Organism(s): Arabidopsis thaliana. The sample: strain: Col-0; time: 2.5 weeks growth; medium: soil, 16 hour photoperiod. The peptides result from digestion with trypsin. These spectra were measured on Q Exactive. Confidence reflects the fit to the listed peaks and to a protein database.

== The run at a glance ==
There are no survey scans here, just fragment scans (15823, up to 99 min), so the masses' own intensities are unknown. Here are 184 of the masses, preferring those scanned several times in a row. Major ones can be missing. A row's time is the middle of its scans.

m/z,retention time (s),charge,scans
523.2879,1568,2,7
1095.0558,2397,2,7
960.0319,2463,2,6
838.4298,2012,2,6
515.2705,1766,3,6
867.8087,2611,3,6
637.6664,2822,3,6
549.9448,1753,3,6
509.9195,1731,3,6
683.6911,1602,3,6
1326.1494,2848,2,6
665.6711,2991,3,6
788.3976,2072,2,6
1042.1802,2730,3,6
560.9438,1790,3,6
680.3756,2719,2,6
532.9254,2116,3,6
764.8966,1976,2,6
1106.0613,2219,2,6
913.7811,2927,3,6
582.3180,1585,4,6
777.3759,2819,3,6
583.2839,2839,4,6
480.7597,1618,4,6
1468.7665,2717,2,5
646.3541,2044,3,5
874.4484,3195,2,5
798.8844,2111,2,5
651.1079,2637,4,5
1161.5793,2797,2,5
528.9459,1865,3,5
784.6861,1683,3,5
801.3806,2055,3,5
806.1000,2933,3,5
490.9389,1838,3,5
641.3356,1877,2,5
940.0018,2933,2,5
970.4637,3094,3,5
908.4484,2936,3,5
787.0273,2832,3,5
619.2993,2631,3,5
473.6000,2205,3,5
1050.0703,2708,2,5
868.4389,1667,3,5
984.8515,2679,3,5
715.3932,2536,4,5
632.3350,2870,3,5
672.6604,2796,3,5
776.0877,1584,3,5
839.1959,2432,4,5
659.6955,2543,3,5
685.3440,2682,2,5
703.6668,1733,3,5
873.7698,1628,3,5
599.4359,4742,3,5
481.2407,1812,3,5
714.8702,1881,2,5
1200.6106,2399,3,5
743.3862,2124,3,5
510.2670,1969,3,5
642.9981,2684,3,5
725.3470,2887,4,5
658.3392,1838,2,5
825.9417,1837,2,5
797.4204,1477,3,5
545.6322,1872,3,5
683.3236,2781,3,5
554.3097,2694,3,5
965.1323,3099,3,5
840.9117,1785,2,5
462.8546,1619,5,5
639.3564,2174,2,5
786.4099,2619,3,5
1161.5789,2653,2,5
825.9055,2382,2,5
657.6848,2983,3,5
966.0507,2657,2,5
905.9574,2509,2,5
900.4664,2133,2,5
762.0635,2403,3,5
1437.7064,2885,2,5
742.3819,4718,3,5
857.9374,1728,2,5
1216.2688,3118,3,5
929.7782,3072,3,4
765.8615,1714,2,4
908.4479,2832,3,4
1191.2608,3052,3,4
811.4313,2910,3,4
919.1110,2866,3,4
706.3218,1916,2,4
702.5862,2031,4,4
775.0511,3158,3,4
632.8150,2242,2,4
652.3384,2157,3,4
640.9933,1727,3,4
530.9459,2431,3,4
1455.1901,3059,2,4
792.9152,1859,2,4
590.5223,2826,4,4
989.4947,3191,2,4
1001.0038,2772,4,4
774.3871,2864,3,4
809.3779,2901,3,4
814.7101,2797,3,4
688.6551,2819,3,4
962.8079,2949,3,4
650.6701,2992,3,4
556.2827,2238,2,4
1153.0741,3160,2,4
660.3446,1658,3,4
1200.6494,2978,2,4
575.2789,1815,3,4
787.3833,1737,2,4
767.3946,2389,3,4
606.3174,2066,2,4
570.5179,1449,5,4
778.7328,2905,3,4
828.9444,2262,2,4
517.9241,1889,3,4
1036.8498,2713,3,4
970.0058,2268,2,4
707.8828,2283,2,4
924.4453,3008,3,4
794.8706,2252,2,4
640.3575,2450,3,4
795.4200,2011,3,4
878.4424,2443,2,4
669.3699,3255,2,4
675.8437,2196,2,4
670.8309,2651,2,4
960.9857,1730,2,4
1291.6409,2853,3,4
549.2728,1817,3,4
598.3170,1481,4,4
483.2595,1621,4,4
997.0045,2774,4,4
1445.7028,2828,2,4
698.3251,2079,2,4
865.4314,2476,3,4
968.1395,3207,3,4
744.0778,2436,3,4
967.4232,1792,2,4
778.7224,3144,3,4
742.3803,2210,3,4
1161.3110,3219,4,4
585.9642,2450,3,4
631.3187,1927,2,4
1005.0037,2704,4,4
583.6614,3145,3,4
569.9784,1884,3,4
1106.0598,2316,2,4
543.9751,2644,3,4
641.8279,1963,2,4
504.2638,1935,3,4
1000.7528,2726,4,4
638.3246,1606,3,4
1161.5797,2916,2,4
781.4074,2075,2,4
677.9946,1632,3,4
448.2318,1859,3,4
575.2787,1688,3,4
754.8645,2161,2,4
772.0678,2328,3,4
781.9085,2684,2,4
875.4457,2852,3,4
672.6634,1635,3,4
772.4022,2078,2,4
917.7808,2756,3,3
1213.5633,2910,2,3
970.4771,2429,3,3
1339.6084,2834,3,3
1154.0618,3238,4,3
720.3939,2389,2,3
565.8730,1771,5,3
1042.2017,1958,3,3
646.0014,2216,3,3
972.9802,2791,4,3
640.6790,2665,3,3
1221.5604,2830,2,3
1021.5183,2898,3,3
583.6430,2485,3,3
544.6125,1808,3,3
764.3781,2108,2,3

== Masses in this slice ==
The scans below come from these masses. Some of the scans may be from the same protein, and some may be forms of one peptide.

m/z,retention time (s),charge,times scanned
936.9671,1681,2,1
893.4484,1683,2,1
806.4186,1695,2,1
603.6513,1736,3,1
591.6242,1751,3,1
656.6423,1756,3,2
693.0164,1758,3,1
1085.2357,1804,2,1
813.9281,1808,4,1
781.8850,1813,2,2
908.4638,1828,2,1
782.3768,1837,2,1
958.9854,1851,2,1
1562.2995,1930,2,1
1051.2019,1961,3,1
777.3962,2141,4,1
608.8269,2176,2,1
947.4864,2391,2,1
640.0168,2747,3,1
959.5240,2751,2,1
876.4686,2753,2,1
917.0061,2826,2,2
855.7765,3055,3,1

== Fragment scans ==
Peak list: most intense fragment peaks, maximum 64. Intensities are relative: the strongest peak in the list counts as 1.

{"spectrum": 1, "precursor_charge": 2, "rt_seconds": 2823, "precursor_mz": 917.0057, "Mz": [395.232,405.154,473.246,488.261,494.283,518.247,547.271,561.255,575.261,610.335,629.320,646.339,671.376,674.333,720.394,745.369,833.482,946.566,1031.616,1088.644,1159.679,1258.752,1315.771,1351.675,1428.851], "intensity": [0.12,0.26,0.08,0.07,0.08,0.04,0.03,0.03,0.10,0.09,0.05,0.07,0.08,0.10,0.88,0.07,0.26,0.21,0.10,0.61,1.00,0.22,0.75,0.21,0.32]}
Ranking:
  FPLC(+57.02)GVFIDKHKMLK [60%]
Explained peaks: b4 at 518.247 | a5 at 547.271 | b5 at 575.261 | b6 at 674.333 | y9 at 1159.679 | y10 at 1258.752 | y11 at 1315.771

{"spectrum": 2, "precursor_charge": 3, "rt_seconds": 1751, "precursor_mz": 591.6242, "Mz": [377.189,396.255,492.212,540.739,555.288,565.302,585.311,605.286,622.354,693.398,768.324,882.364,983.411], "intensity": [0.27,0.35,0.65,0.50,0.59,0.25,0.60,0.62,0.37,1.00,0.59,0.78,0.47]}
Ranking:
  KPGLPEAPTNM(+31.99)LDDSR [90%]
Explained peaks: b4 at 396.255 | y4 at 492.212 | y9 2+ at 540.739 | PGLPEA internal at 565.302 | y5 at 605.286 | b6 at 622.354 | b7 at 693.398 | y6 at 768.324 | y7 at 882.364 | y8 at 983.411

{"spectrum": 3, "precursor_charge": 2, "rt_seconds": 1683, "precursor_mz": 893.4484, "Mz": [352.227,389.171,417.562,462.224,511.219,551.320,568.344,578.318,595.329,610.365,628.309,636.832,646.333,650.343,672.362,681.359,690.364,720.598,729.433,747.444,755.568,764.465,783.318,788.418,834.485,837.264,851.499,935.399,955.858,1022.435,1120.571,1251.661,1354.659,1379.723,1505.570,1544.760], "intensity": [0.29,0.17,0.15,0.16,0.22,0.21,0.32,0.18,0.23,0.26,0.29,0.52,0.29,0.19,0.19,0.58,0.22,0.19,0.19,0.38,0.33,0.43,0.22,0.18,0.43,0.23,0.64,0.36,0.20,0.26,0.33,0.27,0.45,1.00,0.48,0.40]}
Ranking:
  QLKPTPVSPDGSTAVDSS [90%]
Explained peaks: y4-H2O at 389.171 | b5-NH3 at 551.320 | b5 at 568.344 | b13-NH3 2+ at 646.333 | b14-H2O 2+ at 681.359 | b14 2+ at 690.364 | b7-NH3 at 747.444 | b7 at 764.465 | b16-H2O 2+ at 788.418 | b8-NH3 at 834.485 | b8 at 851.499 | y10 at 935.399 | y11 at 1022.435 | b14 at 1379.723 | y16 at 1544.760

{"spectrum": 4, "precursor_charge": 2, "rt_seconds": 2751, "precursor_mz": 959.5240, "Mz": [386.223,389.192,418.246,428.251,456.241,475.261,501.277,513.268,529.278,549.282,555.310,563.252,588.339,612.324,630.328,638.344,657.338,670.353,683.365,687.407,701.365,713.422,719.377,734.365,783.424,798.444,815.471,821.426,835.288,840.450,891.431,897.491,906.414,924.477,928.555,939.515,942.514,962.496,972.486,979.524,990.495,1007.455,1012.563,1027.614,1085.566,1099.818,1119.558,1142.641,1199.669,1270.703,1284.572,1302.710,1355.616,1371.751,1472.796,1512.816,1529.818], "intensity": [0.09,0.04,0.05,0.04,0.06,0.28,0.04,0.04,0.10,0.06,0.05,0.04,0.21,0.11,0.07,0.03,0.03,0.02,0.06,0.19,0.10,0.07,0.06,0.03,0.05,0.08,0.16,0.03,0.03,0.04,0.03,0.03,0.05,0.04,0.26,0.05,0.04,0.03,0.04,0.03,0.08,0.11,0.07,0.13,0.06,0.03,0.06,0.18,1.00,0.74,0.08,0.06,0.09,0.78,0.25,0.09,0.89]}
Ranking:
  AGLFGTTAGDVLQVIDVNK [99%]
Explained peaks: y4 at 475.261 | b6-H2O at 529.278 | y5 at 588.339 | b7-H2O at 630.328 | y6 at 687.407 | b8-H2O at 701.365 | b8 at 719.377 | y7-NH3 at 798.444 | y7 at 815.471 | b10 at 891.431 | y8 at 928.555 | a11 at 962.496 | b11-H2O at 972.486 | b11 at 990.495 | y9 at 1027.614 | b12-H2O at 1085.566 | y10 at 1142.641 | y11 at 1199.669 | y12 at 1270.703 | y13 at 1371.751 | y14 at 1472.796 | y15-NH3 at 1512.816 | y15 at 1529.818
Probably mixed in: TAENFANYTGDQGYPGGR, charge 2, m/z 959.43; its peaks: y5 at 549.282 | b5 at 563.252 | y7 at 734.365 | y9 at 906.414 | y10 at 1007.455 | y12 at 1284.572

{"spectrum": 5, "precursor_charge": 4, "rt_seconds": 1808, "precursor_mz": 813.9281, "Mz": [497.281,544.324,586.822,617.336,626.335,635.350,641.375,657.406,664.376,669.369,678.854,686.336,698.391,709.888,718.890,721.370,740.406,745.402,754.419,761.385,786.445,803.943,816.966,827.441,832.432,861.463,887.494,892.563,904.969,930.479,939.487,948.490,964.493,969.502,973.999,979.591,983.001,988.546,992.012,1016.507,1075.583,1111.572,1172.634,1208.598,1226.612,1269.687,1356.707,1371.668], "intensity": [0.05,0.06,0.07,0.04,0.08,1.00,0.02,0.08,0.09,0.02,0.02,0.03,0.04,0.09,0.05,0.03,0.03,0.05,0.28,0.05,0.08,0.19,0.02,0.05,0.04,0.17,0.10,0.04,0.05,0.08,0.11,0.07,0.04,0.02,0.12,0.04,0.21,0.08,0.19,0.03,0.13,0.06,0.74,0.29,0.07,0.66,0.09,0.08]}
Ranking:
  KQLKPTPVSPDGSTAVDSSSPPSTTELQIQR selected as M+1 [99%]
Explained peaks: y4 at 544.324 | y10 2+ at 586.822 | y11-H2O 2+ at 626.335 | y11 2+ at 635.350 | y5 at 657.406 | y12 2+ at 678.854 | b14-H2O 2+ at 709.888 | b14 2+ at 718.890 | y28 4+ at 721.370 | b15-H2O 2+ at 745.402 | b15 2+ at 754.419 | y6 at 786.445 | b16 2+ at 803.943 | b17 2+ at 861.463 | y7 at 887.494 | b8 at 892.563 | b18 2+ at 904.969 | b19-H2O 2+ at 939.487 | b19 2+ at 948.490 | b9 at 979.591 | b20-H2O 2+ at 983.001 | y8 at 988.546 | b20 2+ at 992.012 | y9 at 1075.583 | y10 at 1172.634 | y11 at 1269.687 | y12 at 1356.707

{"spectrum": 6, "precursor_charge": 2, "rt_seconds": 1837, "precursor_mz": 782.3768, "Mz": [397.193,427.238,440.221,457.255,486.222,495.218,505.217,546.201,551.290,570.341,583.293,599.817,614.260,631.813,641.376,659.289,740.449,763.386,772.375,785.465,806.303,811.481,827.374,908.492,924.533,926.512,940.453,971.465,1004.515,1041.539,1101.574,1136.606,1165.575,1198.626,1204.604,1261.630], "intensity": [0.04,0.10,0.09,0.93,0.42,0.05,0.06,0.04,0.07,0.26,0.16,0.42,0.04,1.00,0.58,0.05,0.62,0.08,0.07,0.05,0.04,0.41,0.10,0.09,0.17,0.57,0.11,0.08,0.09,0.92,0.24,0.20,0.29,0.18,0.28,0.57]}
Ranking:
  GGSTGYDN(+0.98)AVALPAGGR [99%]
Explained peaks: y5 at 457.255 | y6 at 570.341 | y7 at 641.376 | y8 at 740.449 | b9-H2O at 806.303 | y9 at 811.481 | y10 at 926.512 | y11 at 1041.539 | y12 at 1204.604 | y13 at 1261.630

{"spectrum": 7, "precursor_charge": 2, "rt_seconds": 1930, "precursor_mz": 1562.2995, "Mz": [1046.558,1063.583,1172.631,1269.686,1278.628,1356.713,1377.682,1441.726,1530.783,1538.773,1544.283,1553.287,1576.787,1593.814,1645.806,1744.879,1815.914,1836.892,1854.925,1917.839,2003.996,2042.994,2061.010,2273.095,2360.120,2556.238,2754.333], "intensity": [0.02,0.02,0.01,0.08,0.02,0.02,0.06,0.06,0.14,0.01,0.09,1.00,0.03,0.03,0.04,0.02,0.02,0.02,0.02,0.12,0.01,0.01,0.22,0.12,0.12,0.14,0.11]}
Ranking:
  QLKPTPVSPDGSTAVDSSSPPSTTELQIQR [90%]
Explained peaks: b10-NH3 at 1046.558 | b10 at 1063.583 | y10 at 1172.631 | y11 at 1269.686 | y25 2+ at 1278.628 | y12 at 1356.713 | y27 2+ at 1377.682 | y28 2+ at 1441.726 | y14 at 1530.783 | prec-H2O 2+ at 1553.287 | b16-NH3 at 1576.787 | b16 at 1593.814 | y15 at 1645.806 | y16 at 1744.879 | y17 at 1815.914 | b19-H2O at 1836.892 | b19 at 1854.925 | y19 at 2003.996 | y20-H2O at 2042.994 | y20 at 2061.010 | y22 at 2273.095 | y23 at 2360.120 | y25 at 2556.238 | y27 at 2754.333

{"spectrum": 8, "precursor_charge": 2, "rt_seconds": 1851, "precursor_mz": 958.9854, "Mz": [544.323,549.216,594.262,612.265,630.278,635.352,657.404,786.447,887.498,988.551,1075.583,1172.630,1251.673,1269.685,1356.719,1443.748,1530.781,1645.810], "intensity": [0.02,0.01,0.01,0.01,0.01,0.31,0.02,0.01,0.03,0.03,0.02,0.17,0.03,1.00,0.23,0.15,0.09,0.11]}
Relative to scan 7, the neutral mass is about 1206.63 Da lighter. The peaks in common include scan 7's y10, y11, y12, y14 and y15.
Ranking:
  TAVDSSSPPSTTELQIQR [99%]
Explained peaks: y4 at 544.323 | b7-H2O at 630.278 | y11 2+ at 635.352 | y5 at 657.404 | y6 at 786.447 | y7 at 887.498 | y8 at 988.551 | y9 at 1075.583 | y10 at 1172.630 | y11-H2O at 1251.673 | y11 at 1269.685 | y12 at 1356.719 | y13 at 1443.748 | y14 at 1530.781 | y15 at 1645.810

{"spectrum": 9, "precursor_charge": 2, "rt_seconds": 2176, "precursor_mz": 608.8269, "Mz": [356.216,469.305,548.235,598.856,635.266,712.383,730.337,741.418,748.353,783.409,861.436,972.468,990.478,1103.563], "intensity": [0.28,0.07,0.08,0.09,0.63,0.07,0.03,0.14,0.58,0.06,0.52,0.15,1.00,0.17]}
Ranking:
  LLELISEEDR [99%]
Explained peaks: b3 at 356.216 | b4 at 469.305 | y4 at 548.235 | y5 at 635.266 | y6-H2O at 730.337 | y6 at 748.353 | y7 at 861.436 | y8-H2O at 972.468 | y8 at 990.478 | y9 at 1103.563

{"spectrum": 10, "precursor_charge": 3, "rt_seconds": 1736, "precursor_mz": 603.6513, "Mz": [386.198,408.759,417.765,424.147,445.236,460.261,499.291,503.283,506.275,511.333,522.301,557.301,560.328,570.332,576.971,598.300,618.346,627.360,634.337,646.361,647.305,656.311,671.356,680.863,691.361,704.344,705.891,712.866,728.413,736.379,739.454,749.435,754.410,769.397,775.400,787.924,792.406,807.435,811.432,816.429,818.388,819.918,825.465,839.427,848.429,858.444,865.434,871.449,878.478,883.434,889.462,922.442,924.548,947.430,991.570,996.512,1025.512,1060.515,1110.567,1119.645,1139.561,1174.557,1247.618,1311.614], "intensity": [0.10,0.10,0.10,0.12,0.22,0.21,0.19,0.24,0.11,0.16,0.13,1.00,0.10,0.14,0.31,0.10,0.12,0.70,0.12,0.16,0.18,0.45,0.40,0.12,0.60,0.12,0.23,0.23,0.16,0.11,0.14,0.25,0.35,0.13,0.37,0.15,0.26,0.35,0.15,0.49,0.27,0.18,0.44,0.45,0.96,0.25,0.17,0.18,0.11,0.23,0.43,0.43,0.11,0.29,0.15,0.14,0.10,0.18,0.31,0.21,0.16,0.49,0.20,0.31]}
Ranking:
  IGTIIHNIEM(+15.99)NPGQGAK [99%]
Explained peaks: y6 at 557.301 | y12-H2O 2+ at 647.305 | y12 2+ at 656.311 | y7 at 671.356 | y13-NH3 2+ at 704.344 | b7 at 749.435 | y14 2+ at 769.397 | y15-CH4SO 2+ at 787.924 | y16-CH4SO 2+ at 816.429 | y8 at 818.388 | y15 2+ at 819.918 | y16-H2O 2+ at 839.427 | y16 2+ at 848.429 | y9-CH4SO at 883.434 | y9 at 947.430 | b9 at 991.570 | y10-CH4SO at 996.512 | y10 at 1060.515 | y11-CH4SO at 1110.567 | y11 at 1174.557 | y12-CH4SO at 1247.618 | y12 at 1311.614

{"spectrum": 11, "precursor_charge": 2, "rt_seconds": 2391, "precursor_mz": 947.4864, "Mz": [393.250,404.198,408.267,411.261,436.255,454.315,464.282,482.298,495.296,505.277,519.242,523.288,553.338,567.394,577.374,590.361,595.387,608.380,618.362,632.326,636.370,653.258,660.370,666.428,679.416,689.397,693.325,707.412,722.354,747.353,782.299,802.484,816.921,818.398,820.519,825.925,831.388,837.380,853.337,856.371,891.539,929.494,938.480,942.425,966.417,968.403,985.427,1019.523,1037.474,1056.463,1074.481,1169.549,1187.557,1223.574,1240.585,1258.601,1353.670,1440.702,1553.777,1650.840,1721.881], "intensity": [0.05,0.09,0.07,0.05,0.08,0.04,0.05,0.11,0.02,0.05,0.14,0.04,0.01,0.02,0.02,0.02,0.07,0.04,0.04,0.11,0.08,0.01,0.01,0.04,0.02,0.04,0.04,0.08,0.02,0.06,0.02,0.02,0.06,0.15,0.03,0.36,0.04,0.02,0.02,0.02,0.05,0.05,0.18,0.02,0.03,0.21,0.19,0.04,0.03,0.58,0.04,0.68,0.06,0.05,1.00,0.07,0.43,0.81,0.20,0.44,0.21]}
Ranking: unidentified

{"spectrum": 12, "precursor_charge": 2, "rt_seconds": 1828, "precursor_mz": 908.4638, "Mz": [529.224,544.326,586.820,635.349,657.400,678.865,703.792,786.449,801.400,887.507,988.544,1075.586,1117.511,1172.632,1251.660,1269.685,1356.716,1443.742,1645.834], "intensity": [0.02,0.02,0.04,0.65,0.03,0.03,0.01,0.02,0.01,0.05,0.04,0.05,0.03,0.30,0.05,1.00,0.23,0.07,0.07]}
Compared with scan 8, this peptide measures about 101.04 Da lighter. The peaks in common include scan 8's y8, y9, y10, y11, y11 2+, y12, y13 and y15.
Ranking:
  AVDSSSPPSTTELQIQR [99%]
Explained peaks: b6-H2O at 529.224 | y4 at 544.326 | y10 2+ at 586.820 | y11 2+ at 635.349 | y5 at 657.400 | y12 2+ at 678.865 | y6 at 786.449 | y7 at 887.507 | y8 at 988.544 | y9 at 1075.586 | y10 at 1172.632 | y11-H2O at 1251.660 | y11 at 1269.685 | y12 at 1356.716 | y13 at 1443.742 | y15 at 1645.834

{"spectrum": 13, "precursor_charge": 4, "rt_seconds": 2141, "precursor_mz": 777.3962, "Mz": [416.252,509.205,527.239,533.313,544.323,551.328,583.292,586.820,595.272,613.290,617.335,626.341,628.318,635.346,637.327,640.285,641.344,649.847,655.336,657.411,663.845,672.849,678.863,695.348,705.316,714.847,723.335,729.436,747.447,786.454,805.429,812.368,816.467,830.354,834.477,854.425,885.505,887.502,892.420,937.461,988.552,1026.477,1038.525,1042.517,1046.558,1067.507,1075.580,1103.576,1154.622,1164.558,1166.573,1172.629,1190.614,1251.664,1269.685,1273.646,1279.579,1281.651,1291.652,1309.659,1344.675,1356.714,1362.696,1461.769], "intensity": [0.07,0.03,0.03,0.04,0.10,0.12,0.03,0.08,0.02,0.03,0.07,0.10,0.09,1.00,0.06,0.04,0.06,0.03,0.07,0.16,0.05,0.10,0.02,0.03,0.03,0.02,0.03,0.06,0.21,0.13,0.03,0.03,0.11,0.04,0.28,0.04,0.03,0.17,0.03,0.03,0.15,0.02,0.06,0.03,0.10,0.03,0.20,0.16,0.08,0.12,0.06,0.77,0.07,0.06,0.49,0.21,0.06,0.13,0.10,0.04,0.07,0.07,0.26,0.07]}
Compared with scan 7, the neutral mass is about 17.03 Da lighter. Shared peaks include that scan's y10, y11 and y12. Shifted by that mass: scan 7's b10 to 1046.558.
Ranking:
  (-17.03)-QLKPTPVSPDGSTAVDSSSPPSTTELQIQR [99%]
Explained peaks: b5-H2O at 533.313 | y4 at 544.323 | b5 at 551.328 | y10 2+ at 586.820 | PPSTTE internal at 613.290 | y11-H2O 2+ at 626.341 | y11 2+ at 635.346 | b13-H2O 2+ at 637.327 | y5 at 657.411 | b14-H2O 2+ at 672.849 | y12 2+ at 678.863 | b7-H2O at 729.436 | b7 at 747.447 | y6 at 786.454 | b8-H2O at 816.467 | b8 at 834.477 | y7 at 887.502 | y8 at 988.552 | b10 at 1046.558 | y9 at 1075.580 | b11 at 1103.576 | y10-H2O at 1154.622 | y10 at 1172.629 | b12 at 1190.614 | y11-H2O at 1251.664 | y11 at 1269.685 | b13-H2O at 1273.646 | b13 at 1291.652 | b14-H2O at 1344.675 | y12 at 1356.714 | b14 at 1362.696 | b15 at 1461.769

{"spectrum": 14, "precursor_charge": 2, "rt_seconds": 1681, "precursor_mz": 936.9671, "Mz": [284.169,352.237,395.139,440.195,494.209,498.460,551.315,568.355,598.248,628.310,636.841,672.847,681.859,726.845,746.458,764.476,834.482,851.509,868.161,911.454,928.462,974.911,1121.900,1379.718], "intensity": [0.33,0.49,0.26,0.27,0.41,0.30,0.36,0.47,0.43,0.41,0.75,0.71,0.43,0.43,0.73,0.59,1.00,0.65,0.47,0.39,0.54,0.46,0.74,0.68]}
Relative to scan 3, this peptide measures about 87.04 Da heavier. Shared peaks include scan 3's b5, b7, b8 and b14.
Ranking:
  QLKPTPVSPDGSTAVDSSS [90%]
Explained peaks: b3-H2O at 352.237 | y4 at 395.139 | y5 at 494.209 | b5-NH3 at 551.315 | b5 at 568.355 | b14-NH3 2+ at 681.859 | b7-H2O at 746.458 | b7 at 764.476 | b8-NH3 at 834.482 | b8 at 851.509 | prec-NH3 2+ at 928.462 | b14 at 1379.718

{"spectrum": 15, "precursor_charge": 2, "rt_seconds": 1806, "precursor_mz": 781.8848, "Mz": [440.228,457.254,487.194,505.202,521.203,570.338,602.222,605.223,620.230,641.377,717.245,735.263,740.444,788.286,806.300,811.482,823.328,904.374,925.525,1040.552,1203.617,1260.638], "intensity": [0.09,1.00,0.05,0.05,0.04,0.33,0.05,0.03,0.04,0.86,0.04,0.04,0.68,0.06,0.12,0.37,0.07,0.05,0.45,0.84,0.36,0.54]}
Relative to scan 6, the neutral mass is about 0.98 Da lighter. Recurring here: scan 6's y5, y6, y7, y8 and y9. Moved by the same mass: that scan's y10 to 925.525, y11 to 1040.552, y12 to 1203.617, y13 to 1260.638.
Ranking:
  GGSTGYDNAVALPAGGR [99%]
Explained peaks: y5-NH3 at 440.228 | y5 at 457.254 | b6-H2O at 505.202 | y6 at 570.338 | b7-H2O at 620.230 | y7 at 641.377 | b8-NH3 at 735.263 | y8 at 740.444 | b9-NH3 at 806.300 | y9 at 811.482 | b9 at 823.328 | y10 at 925.525 | y11 at 1040.552 | y12 at 1203.617 | y13 at 1260.638

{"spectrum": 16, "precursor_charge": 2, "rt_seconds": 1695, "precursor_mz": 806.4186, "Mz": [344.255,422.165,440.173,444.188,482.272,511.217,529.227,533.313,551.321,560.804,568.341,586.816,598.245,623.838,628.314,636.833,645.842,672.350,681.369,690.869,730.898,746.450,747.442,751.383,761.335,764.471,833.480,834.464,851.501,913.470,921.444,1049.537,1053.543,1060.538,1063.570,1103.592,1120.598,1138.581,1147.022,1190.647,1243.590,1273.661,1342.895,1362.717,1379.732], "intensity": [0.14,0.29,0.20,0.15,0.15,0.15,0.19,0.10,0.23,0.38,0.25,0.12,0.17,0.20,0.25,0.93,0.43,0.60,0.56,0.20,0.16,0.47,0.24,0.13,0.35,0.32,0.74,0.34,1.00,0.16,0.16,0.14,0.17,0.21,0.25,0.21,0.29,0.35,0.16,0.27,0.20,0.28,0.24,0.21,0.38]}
Relative to scan 3, this peptide measures about 174.06 Da lighter. The peaks in common include scan 3's b5, b7, b8 and b14. Shifted by that mass: that scan's y10 to 761.335 (y8 here).
Ranking:
  QLKPTPVSPDGSTAVD [90%]
Explained peaks: PDGSTA internal at 529.227 | b5-NH3 at 551.321 | b11 2+ at 560.804 | b5 at 568.341 | b13-H2O 2+ at 645.842 | b14-H2O 2+ at 681.369 | b15-H2O 2+ at 730.898 | b7-H2O at 746.450 | b7-NH3 at 747.442 | y8 at 761.335 | b7 at 764.471 | b8-H2O at 833.480 | b8-NH3 at 834.464 | b8 at 851.501 | b10 at 1063.570 | b11-NH3 at 1103.592 | b11 at 1120.598 | b14-NH3 at 1362.717 | b14 at 1379.732

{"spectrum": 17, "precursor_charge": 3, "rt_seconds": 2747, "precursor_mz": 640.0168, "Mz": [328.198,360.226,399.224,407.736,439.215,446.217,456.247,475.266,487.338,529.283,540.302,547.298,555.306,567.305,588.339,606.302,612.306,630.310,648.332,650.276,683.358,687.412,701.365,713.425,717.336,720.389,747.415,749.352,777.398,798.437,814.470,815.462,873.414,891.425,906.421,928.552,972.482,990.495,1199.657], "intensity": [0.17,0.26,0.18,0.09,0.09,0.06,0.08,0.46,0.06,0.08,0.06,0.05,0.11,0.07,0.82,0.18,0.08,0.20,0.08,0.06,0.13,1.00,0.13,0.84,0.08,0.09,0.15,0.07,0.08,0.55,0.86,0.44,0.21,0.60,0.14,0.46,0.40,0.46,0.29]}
Same neutral mass as scan 4, at another charge and at about the same time. The peaks in common include that scan's b10, b11, y5, y6, y7, y8 and y11.
Ranking:
  AGLFGTTAGDVLQVIDVNK [99%]
Explained peaks: y3 at 360.226 | y7-H2O 2+ at 399.224 | DVLQ internal at 456.247 | b6-H2O at 529.283 | b6 at 547.298 | y5 at 588.339 | b7 at 648.332 | y6 at 687.412 | b8-H2O at 701.365 | y7-NH3 at 798.437 | y7 at 815.462 | b10-H2O at 873.414 | b10 at 891.425 | y8 at 928.552 | b11-H2O at 972.482 | b11 at 990.495 | y11 at 1199.657

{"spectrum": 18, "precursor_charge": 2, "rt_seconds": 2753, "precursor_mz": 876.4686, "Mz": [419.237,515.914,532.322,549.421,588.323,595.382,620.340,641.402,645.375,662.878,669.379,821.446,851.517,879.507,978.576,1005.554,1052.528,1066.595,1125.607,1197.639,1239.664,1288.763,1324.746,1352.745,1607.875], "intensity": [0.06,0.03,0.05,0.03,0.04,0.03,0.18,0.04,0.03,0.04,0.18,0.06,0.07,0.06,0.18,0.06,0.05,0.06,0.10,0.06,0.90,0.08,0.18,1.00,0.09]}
Ranking:
  SFALIHPIVM(+15.99)GGLFAY [85%]
Explained peaks: b4 at 419.237 | b5 at 532.322 | b12 2+ at 620.340 | b6 at 669.379 | a8 at 851.517 | b8 at 879.507 | b9 at 978.576 | b10 at 1125.607 | b12 at 1239.664 | a13 at 1324.746 | b13 at 1352.745

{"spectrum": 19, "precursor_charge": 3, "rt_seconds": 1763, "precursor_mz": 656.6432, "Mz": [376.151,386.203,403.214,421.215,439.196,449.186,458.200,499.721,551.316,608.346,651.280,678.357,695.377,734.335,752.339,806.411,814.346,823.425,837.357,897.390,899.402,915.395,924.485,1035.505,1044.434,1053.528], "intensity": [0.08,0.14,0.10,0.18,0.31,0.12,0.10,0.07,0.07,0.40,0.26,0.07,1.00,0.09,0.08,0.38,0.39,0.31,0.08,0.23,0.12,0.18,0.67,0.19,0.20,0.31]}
Ranking:
  M(+15.99)KYPDYTETQSGLQYK [99%]
Explained peaks: YPD internal at 376.151 | QSGL internal at 386.203 | y7-H2O 2+ at 403.214 | y3-NH3 at 421.215 | b3 at 439.196 | b7-H2O 2+ at 449.186 | b7 2+ at 458.200 | y4 at 551.316 | y5 at 608.346 | b5 at 651.280 | y6-NH3 at 678.357 | y6 at 695.377 | y7-NH3 at 806.411 | b6 at 814.346 | y7 at 823.425 | b7-H2O at 897.390 | b7 at 915.395 | y8 at 924.485 | y9-H2O at 1035.505 | b8 at 1044.434 | y9 at 1053.528

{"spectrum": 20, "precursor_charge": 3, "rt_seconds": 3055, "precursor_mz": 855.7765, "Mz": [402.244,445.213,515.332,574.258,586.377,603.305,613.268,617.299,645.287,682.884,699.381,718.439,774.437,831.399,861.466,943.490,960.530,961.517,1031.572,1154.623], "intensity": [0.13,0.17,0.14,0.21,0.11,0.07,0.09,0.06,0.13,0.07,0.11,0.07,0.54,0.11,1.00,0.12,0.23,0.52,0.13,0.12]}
Ranking:
  FTLGSNEVIPAFEEAVSGMALGGIR [90%]
Explained peaks: y4 at 402.244 | PAFE internal at 445.213 | y5 at 515.332 | PAFEE internal at 574.258 | y6 at 586.377 | PAFEEA internal at 645.287 | y8 at 774.437 | b8-NH3 at 831.399 | y9 at 861.466 | b9-H2O at 943.490 | y10 at 960.530 | b9 at 961.517 | y11 at 1031.572

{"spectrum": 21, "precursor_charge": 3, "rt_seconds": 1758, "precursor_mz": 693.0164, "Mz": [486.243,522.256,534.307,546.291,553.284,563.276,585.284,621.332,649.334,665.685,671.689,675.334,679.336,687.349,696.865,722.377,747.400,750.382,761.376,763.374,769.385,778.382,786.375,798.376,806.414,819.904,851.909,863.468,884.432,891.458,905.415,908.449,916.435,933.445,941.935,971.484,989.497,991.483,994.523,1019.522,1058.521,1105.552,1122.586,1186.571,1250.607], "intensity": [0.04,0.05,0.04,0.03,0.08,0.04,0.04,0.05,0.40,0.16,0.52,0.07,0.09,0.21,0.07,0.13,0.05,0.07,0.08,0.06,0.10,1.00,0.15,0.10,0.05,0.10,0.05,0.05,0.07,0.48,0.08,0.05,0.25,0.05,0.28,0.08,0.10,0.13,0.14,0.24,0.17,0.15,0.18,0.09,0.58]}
Ranking:
  RLTYDEIQSK(+57.02)TYM(+15.99)EVK [90%]
Explained peaks: y7 2+ at 486.243 | y4 at 522.256 | b4 at 534.307 | y9-NH3 2+ at 585.284 | b5 at 649.334 | prec-NH3 3+ at 687.349 | b11 2+ at 696.865 | y6-CH4SO at 722.377 | a6 at 750.382 | y12-H2O 2+ at 763.374 | b12-H2O 2+ at 769.385 | b6 at 778.382 | y6 at 786.375 | b13 2+ at 851.909 | a7 at 863.468 | b7 at 891.458 | b14 2+ at 916.435 | y7 at 971.484 | y8-CH4SO at 994.523 | b8 at 1019.522 | y8 at 1058.521 | y9-CH4SO at 1122.586 | y9 at 1186.571

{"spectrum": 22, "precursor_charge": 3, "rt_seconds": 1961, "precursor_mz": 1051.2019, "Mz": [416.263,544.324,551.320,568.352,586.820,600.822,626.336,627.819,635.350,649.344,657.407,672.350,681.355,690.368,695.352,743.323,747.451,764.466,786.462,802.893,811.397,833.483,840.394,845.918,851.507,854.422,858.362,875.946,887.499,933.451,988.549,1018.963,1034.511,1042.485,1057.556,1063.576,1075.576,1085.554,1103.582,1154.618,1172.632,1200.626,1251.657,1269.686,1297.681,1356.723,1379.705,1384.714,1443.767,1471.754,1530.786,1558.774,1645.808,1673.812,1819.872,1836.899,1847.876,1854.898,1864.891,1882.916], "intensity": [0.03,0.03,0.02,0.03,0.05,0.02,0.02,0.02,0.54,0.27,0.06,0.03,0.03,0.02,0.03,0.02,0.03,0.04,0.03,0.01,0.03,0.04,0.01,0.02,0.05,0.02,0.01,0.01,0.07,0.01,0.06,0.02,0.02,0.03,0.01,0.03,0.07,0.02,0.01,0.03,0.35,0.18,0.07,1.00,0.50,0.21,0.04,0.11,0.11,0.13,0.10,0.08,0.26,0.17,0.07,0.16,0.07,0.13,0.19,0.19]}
Ranking:
  QLKPTPVSPDGSTAVDSSS(+27.99)PPSTTELQIQR [30%]
  QLKPTPVSPDGSTAVDSS(+27.99)SPPSTTELQIQR [30%]
  QLKPTPVSPDGSTAVDS(+27.99)SSPPSTTELQIQR [20%]
Explained peaks (first sequence): y3 at 416.263 | y4 at 544.324 | b5-NH3 at 551.320 | b5 at 568.352 | y10 2+ at 586.820 | y11-H2O 2+ at 626.336 | y11 2+ at 635.350 | y5 at 657.407 | b14-H2O 2+ at 681.355 | b14 2+ at 690.368 | b7-NH3 at 747.451 | b7 at 764.466 | y6 at 786.462 | b8-H2O at 833.483 | b8 at 851.507 | b18-NH3 2+ at 875.946 | y7 at 887.499 | b19-NH3 2+ at 933.451 | y8 at 988.549 | y9-H2O at 1057.556 | b10 at 1063.576 | y9 at 1075.576 | b11-NH3 at 1103.582 | y10-H2O at 1154.618 | y10 at 1172.632 | y11-H2O at 1251.657 | y11 at 1269.686 | b14 at 1379.705 | y12 at 1384.714 | y13 at 1471.754 | y14 at 1558.774 | y15 at 1673.812 | b19-H2O at 1864.891 | b19 at 1882.916

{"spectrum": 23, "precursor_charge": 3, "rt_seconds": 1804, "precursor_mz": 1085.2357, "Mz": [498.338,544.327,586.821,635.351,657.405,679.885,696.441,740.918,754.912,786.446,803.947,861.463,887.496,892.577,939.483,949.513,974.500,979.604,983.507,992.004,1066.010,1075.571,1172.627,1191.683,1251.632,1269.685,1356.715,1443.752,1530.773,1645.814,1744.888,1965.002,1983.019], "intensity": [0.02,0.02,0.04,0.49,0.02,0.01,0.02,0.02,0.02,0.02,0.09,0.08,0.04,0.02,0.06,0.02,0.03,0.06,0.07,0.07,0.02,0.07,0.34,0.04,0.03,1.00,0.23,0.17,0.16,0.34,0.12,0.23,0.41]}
Ranking:
  KQLKPTPVSPDGSTAVDSSSPPSTTELQIQR selected as M+2 [99%]
Explained peaks: b4 at 498.338 | y4 at 544.327 | y10 2+ at 586.821 | y11 2+ at 635.351 | y5 at 657.405 | b6 at 696.441 | y6 at 786.446 | b16 2+ at 803.947 | b17 2+ at 861.463 | y7 at 887.496 | b8 at 892.577 | b19-H2O 2+ at 939.483 | b9 at 979.604 | b20-NH3 2+ at 983.507 | b20 2+ at 992.004 | y9 at 1075.571 | y10 at 1172.627 | b11 at 1191.683 | y11 at 1269.685 | y12 at 1356.715 | y13 at 1443.752 | y14 at 1530.773 | y15 at 1645.814 | y16 at 1744.888 | b20-H2O at 1965.002 | b20 at 1983.019

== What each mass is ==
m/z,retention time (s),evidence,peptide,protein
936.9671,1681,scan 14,QLKPTPVSPDGSTAVDSSS,F21F14.40
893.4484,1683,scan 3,QLKPTPVSPDGSTAVDSS,F21F14.40
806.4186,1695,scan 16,QLKPTPVSPDGSTAVD,F21F14.40
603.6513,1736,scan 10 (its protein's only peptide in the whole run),IGTIIHNIEM(+15.99)NPGQGAK,RPL2-C (rests on one peptide)
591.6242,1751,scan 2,KPGLPEAPTNM(+31.99)LDDSR,Transmembrane protein (A0A178VDT3)
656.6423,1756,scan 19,M(+15.99)KYPDYTETQSGLQYK,FKBP19
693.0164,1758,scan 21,RLTYDEIQSK(+57.02)TYM(+15.99)EVK,PSBO1 (or a close relative)
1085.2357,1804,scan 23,KQLKPTPVSPDGSTAVDSSSPPSTTELQIQR selected as M+2,F21F14.40
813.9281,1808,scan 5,KQLKPTPVSPDGSTAVDSSSPPSTTELQIQR selected as M+1,F21F14.40
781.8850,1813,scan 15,GGSTGYDNAVALPAGGR,PSBO1 (or a close relative)
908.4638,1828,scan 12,AVDSSSPPSTTELQIQR,F21F14.40
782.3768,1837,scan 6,GGSTGYDN(+0.98)AVALPAGGR,PSBO1 (or a close relative)
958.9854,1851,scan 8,TAVDSSSPPSTTELQIQR,F21F14.40
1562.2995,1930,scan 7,QLKPTPVSPDGSTAVDSSSPPSTTELQIQR,F21F14.40
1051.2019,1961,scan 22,QLKPTPVSPDGSTAVDSSS(+27.99)PPSTTELQIQR (only a guess),"F21F14.40, if the peptide is right"
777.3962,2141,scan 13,(-17.03)-QLKPTPVSPDGSTAVDSSSPPSTTELQIQR,F21F14.40
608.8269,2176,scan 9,LLELISEEDR,PAP11
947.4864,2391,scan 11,unknown,-
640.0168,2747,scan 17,AGLFGTTAGDVLQVIDVNK,PAP11
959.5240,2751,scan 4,AGLFGTTAGDVLQVIDVNK,PAP11
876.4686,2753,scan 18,SFALIHPIVM(+15.99)GGLFAY,F21F14.40
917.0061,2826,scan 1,FPLC(+57.02)GVFIDKHKMLK (uncertain),"HAC2, if the peptide is right"
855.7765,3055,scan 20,FTLGSNEVIPAFEEAVSGMALGGIR,FKBP19

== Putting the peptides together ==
- Scans 3, 5, 7, 8, 12, 13, 14, 16, 18 and 23: 8 peptides of AT3g61870/F21F14_40 (F21F14.40, Q9M277). These scans cover residues 86-101 and 127-157 of its 272 residues. Scan 22 may belong here too.
- Scans 4, 9 and 17: 2 peptides of Probable plastid-lipid-associated protein 11, chloroplastic (PAP11, O81304). These scans cover residues 40-49 and 105-123 of its 212 residues.
- Scans 6, 15 and 21: 2 peptides of Oxygen-evolving enhancer protein 1-1, chloroplastic (PSBO1, P23321). These scans cover residues 91-106 and 248-264 of its 332 residues. Each could also come from a close relative.
- Scans 19 and 20: 2 peptides of Peptidyl-prolyl cis-trans isomerase FKBP19, chloroplastic (FKBP19, Q9LYR5). These scans cover residues 107-122 and 175-199 of its 256 residues.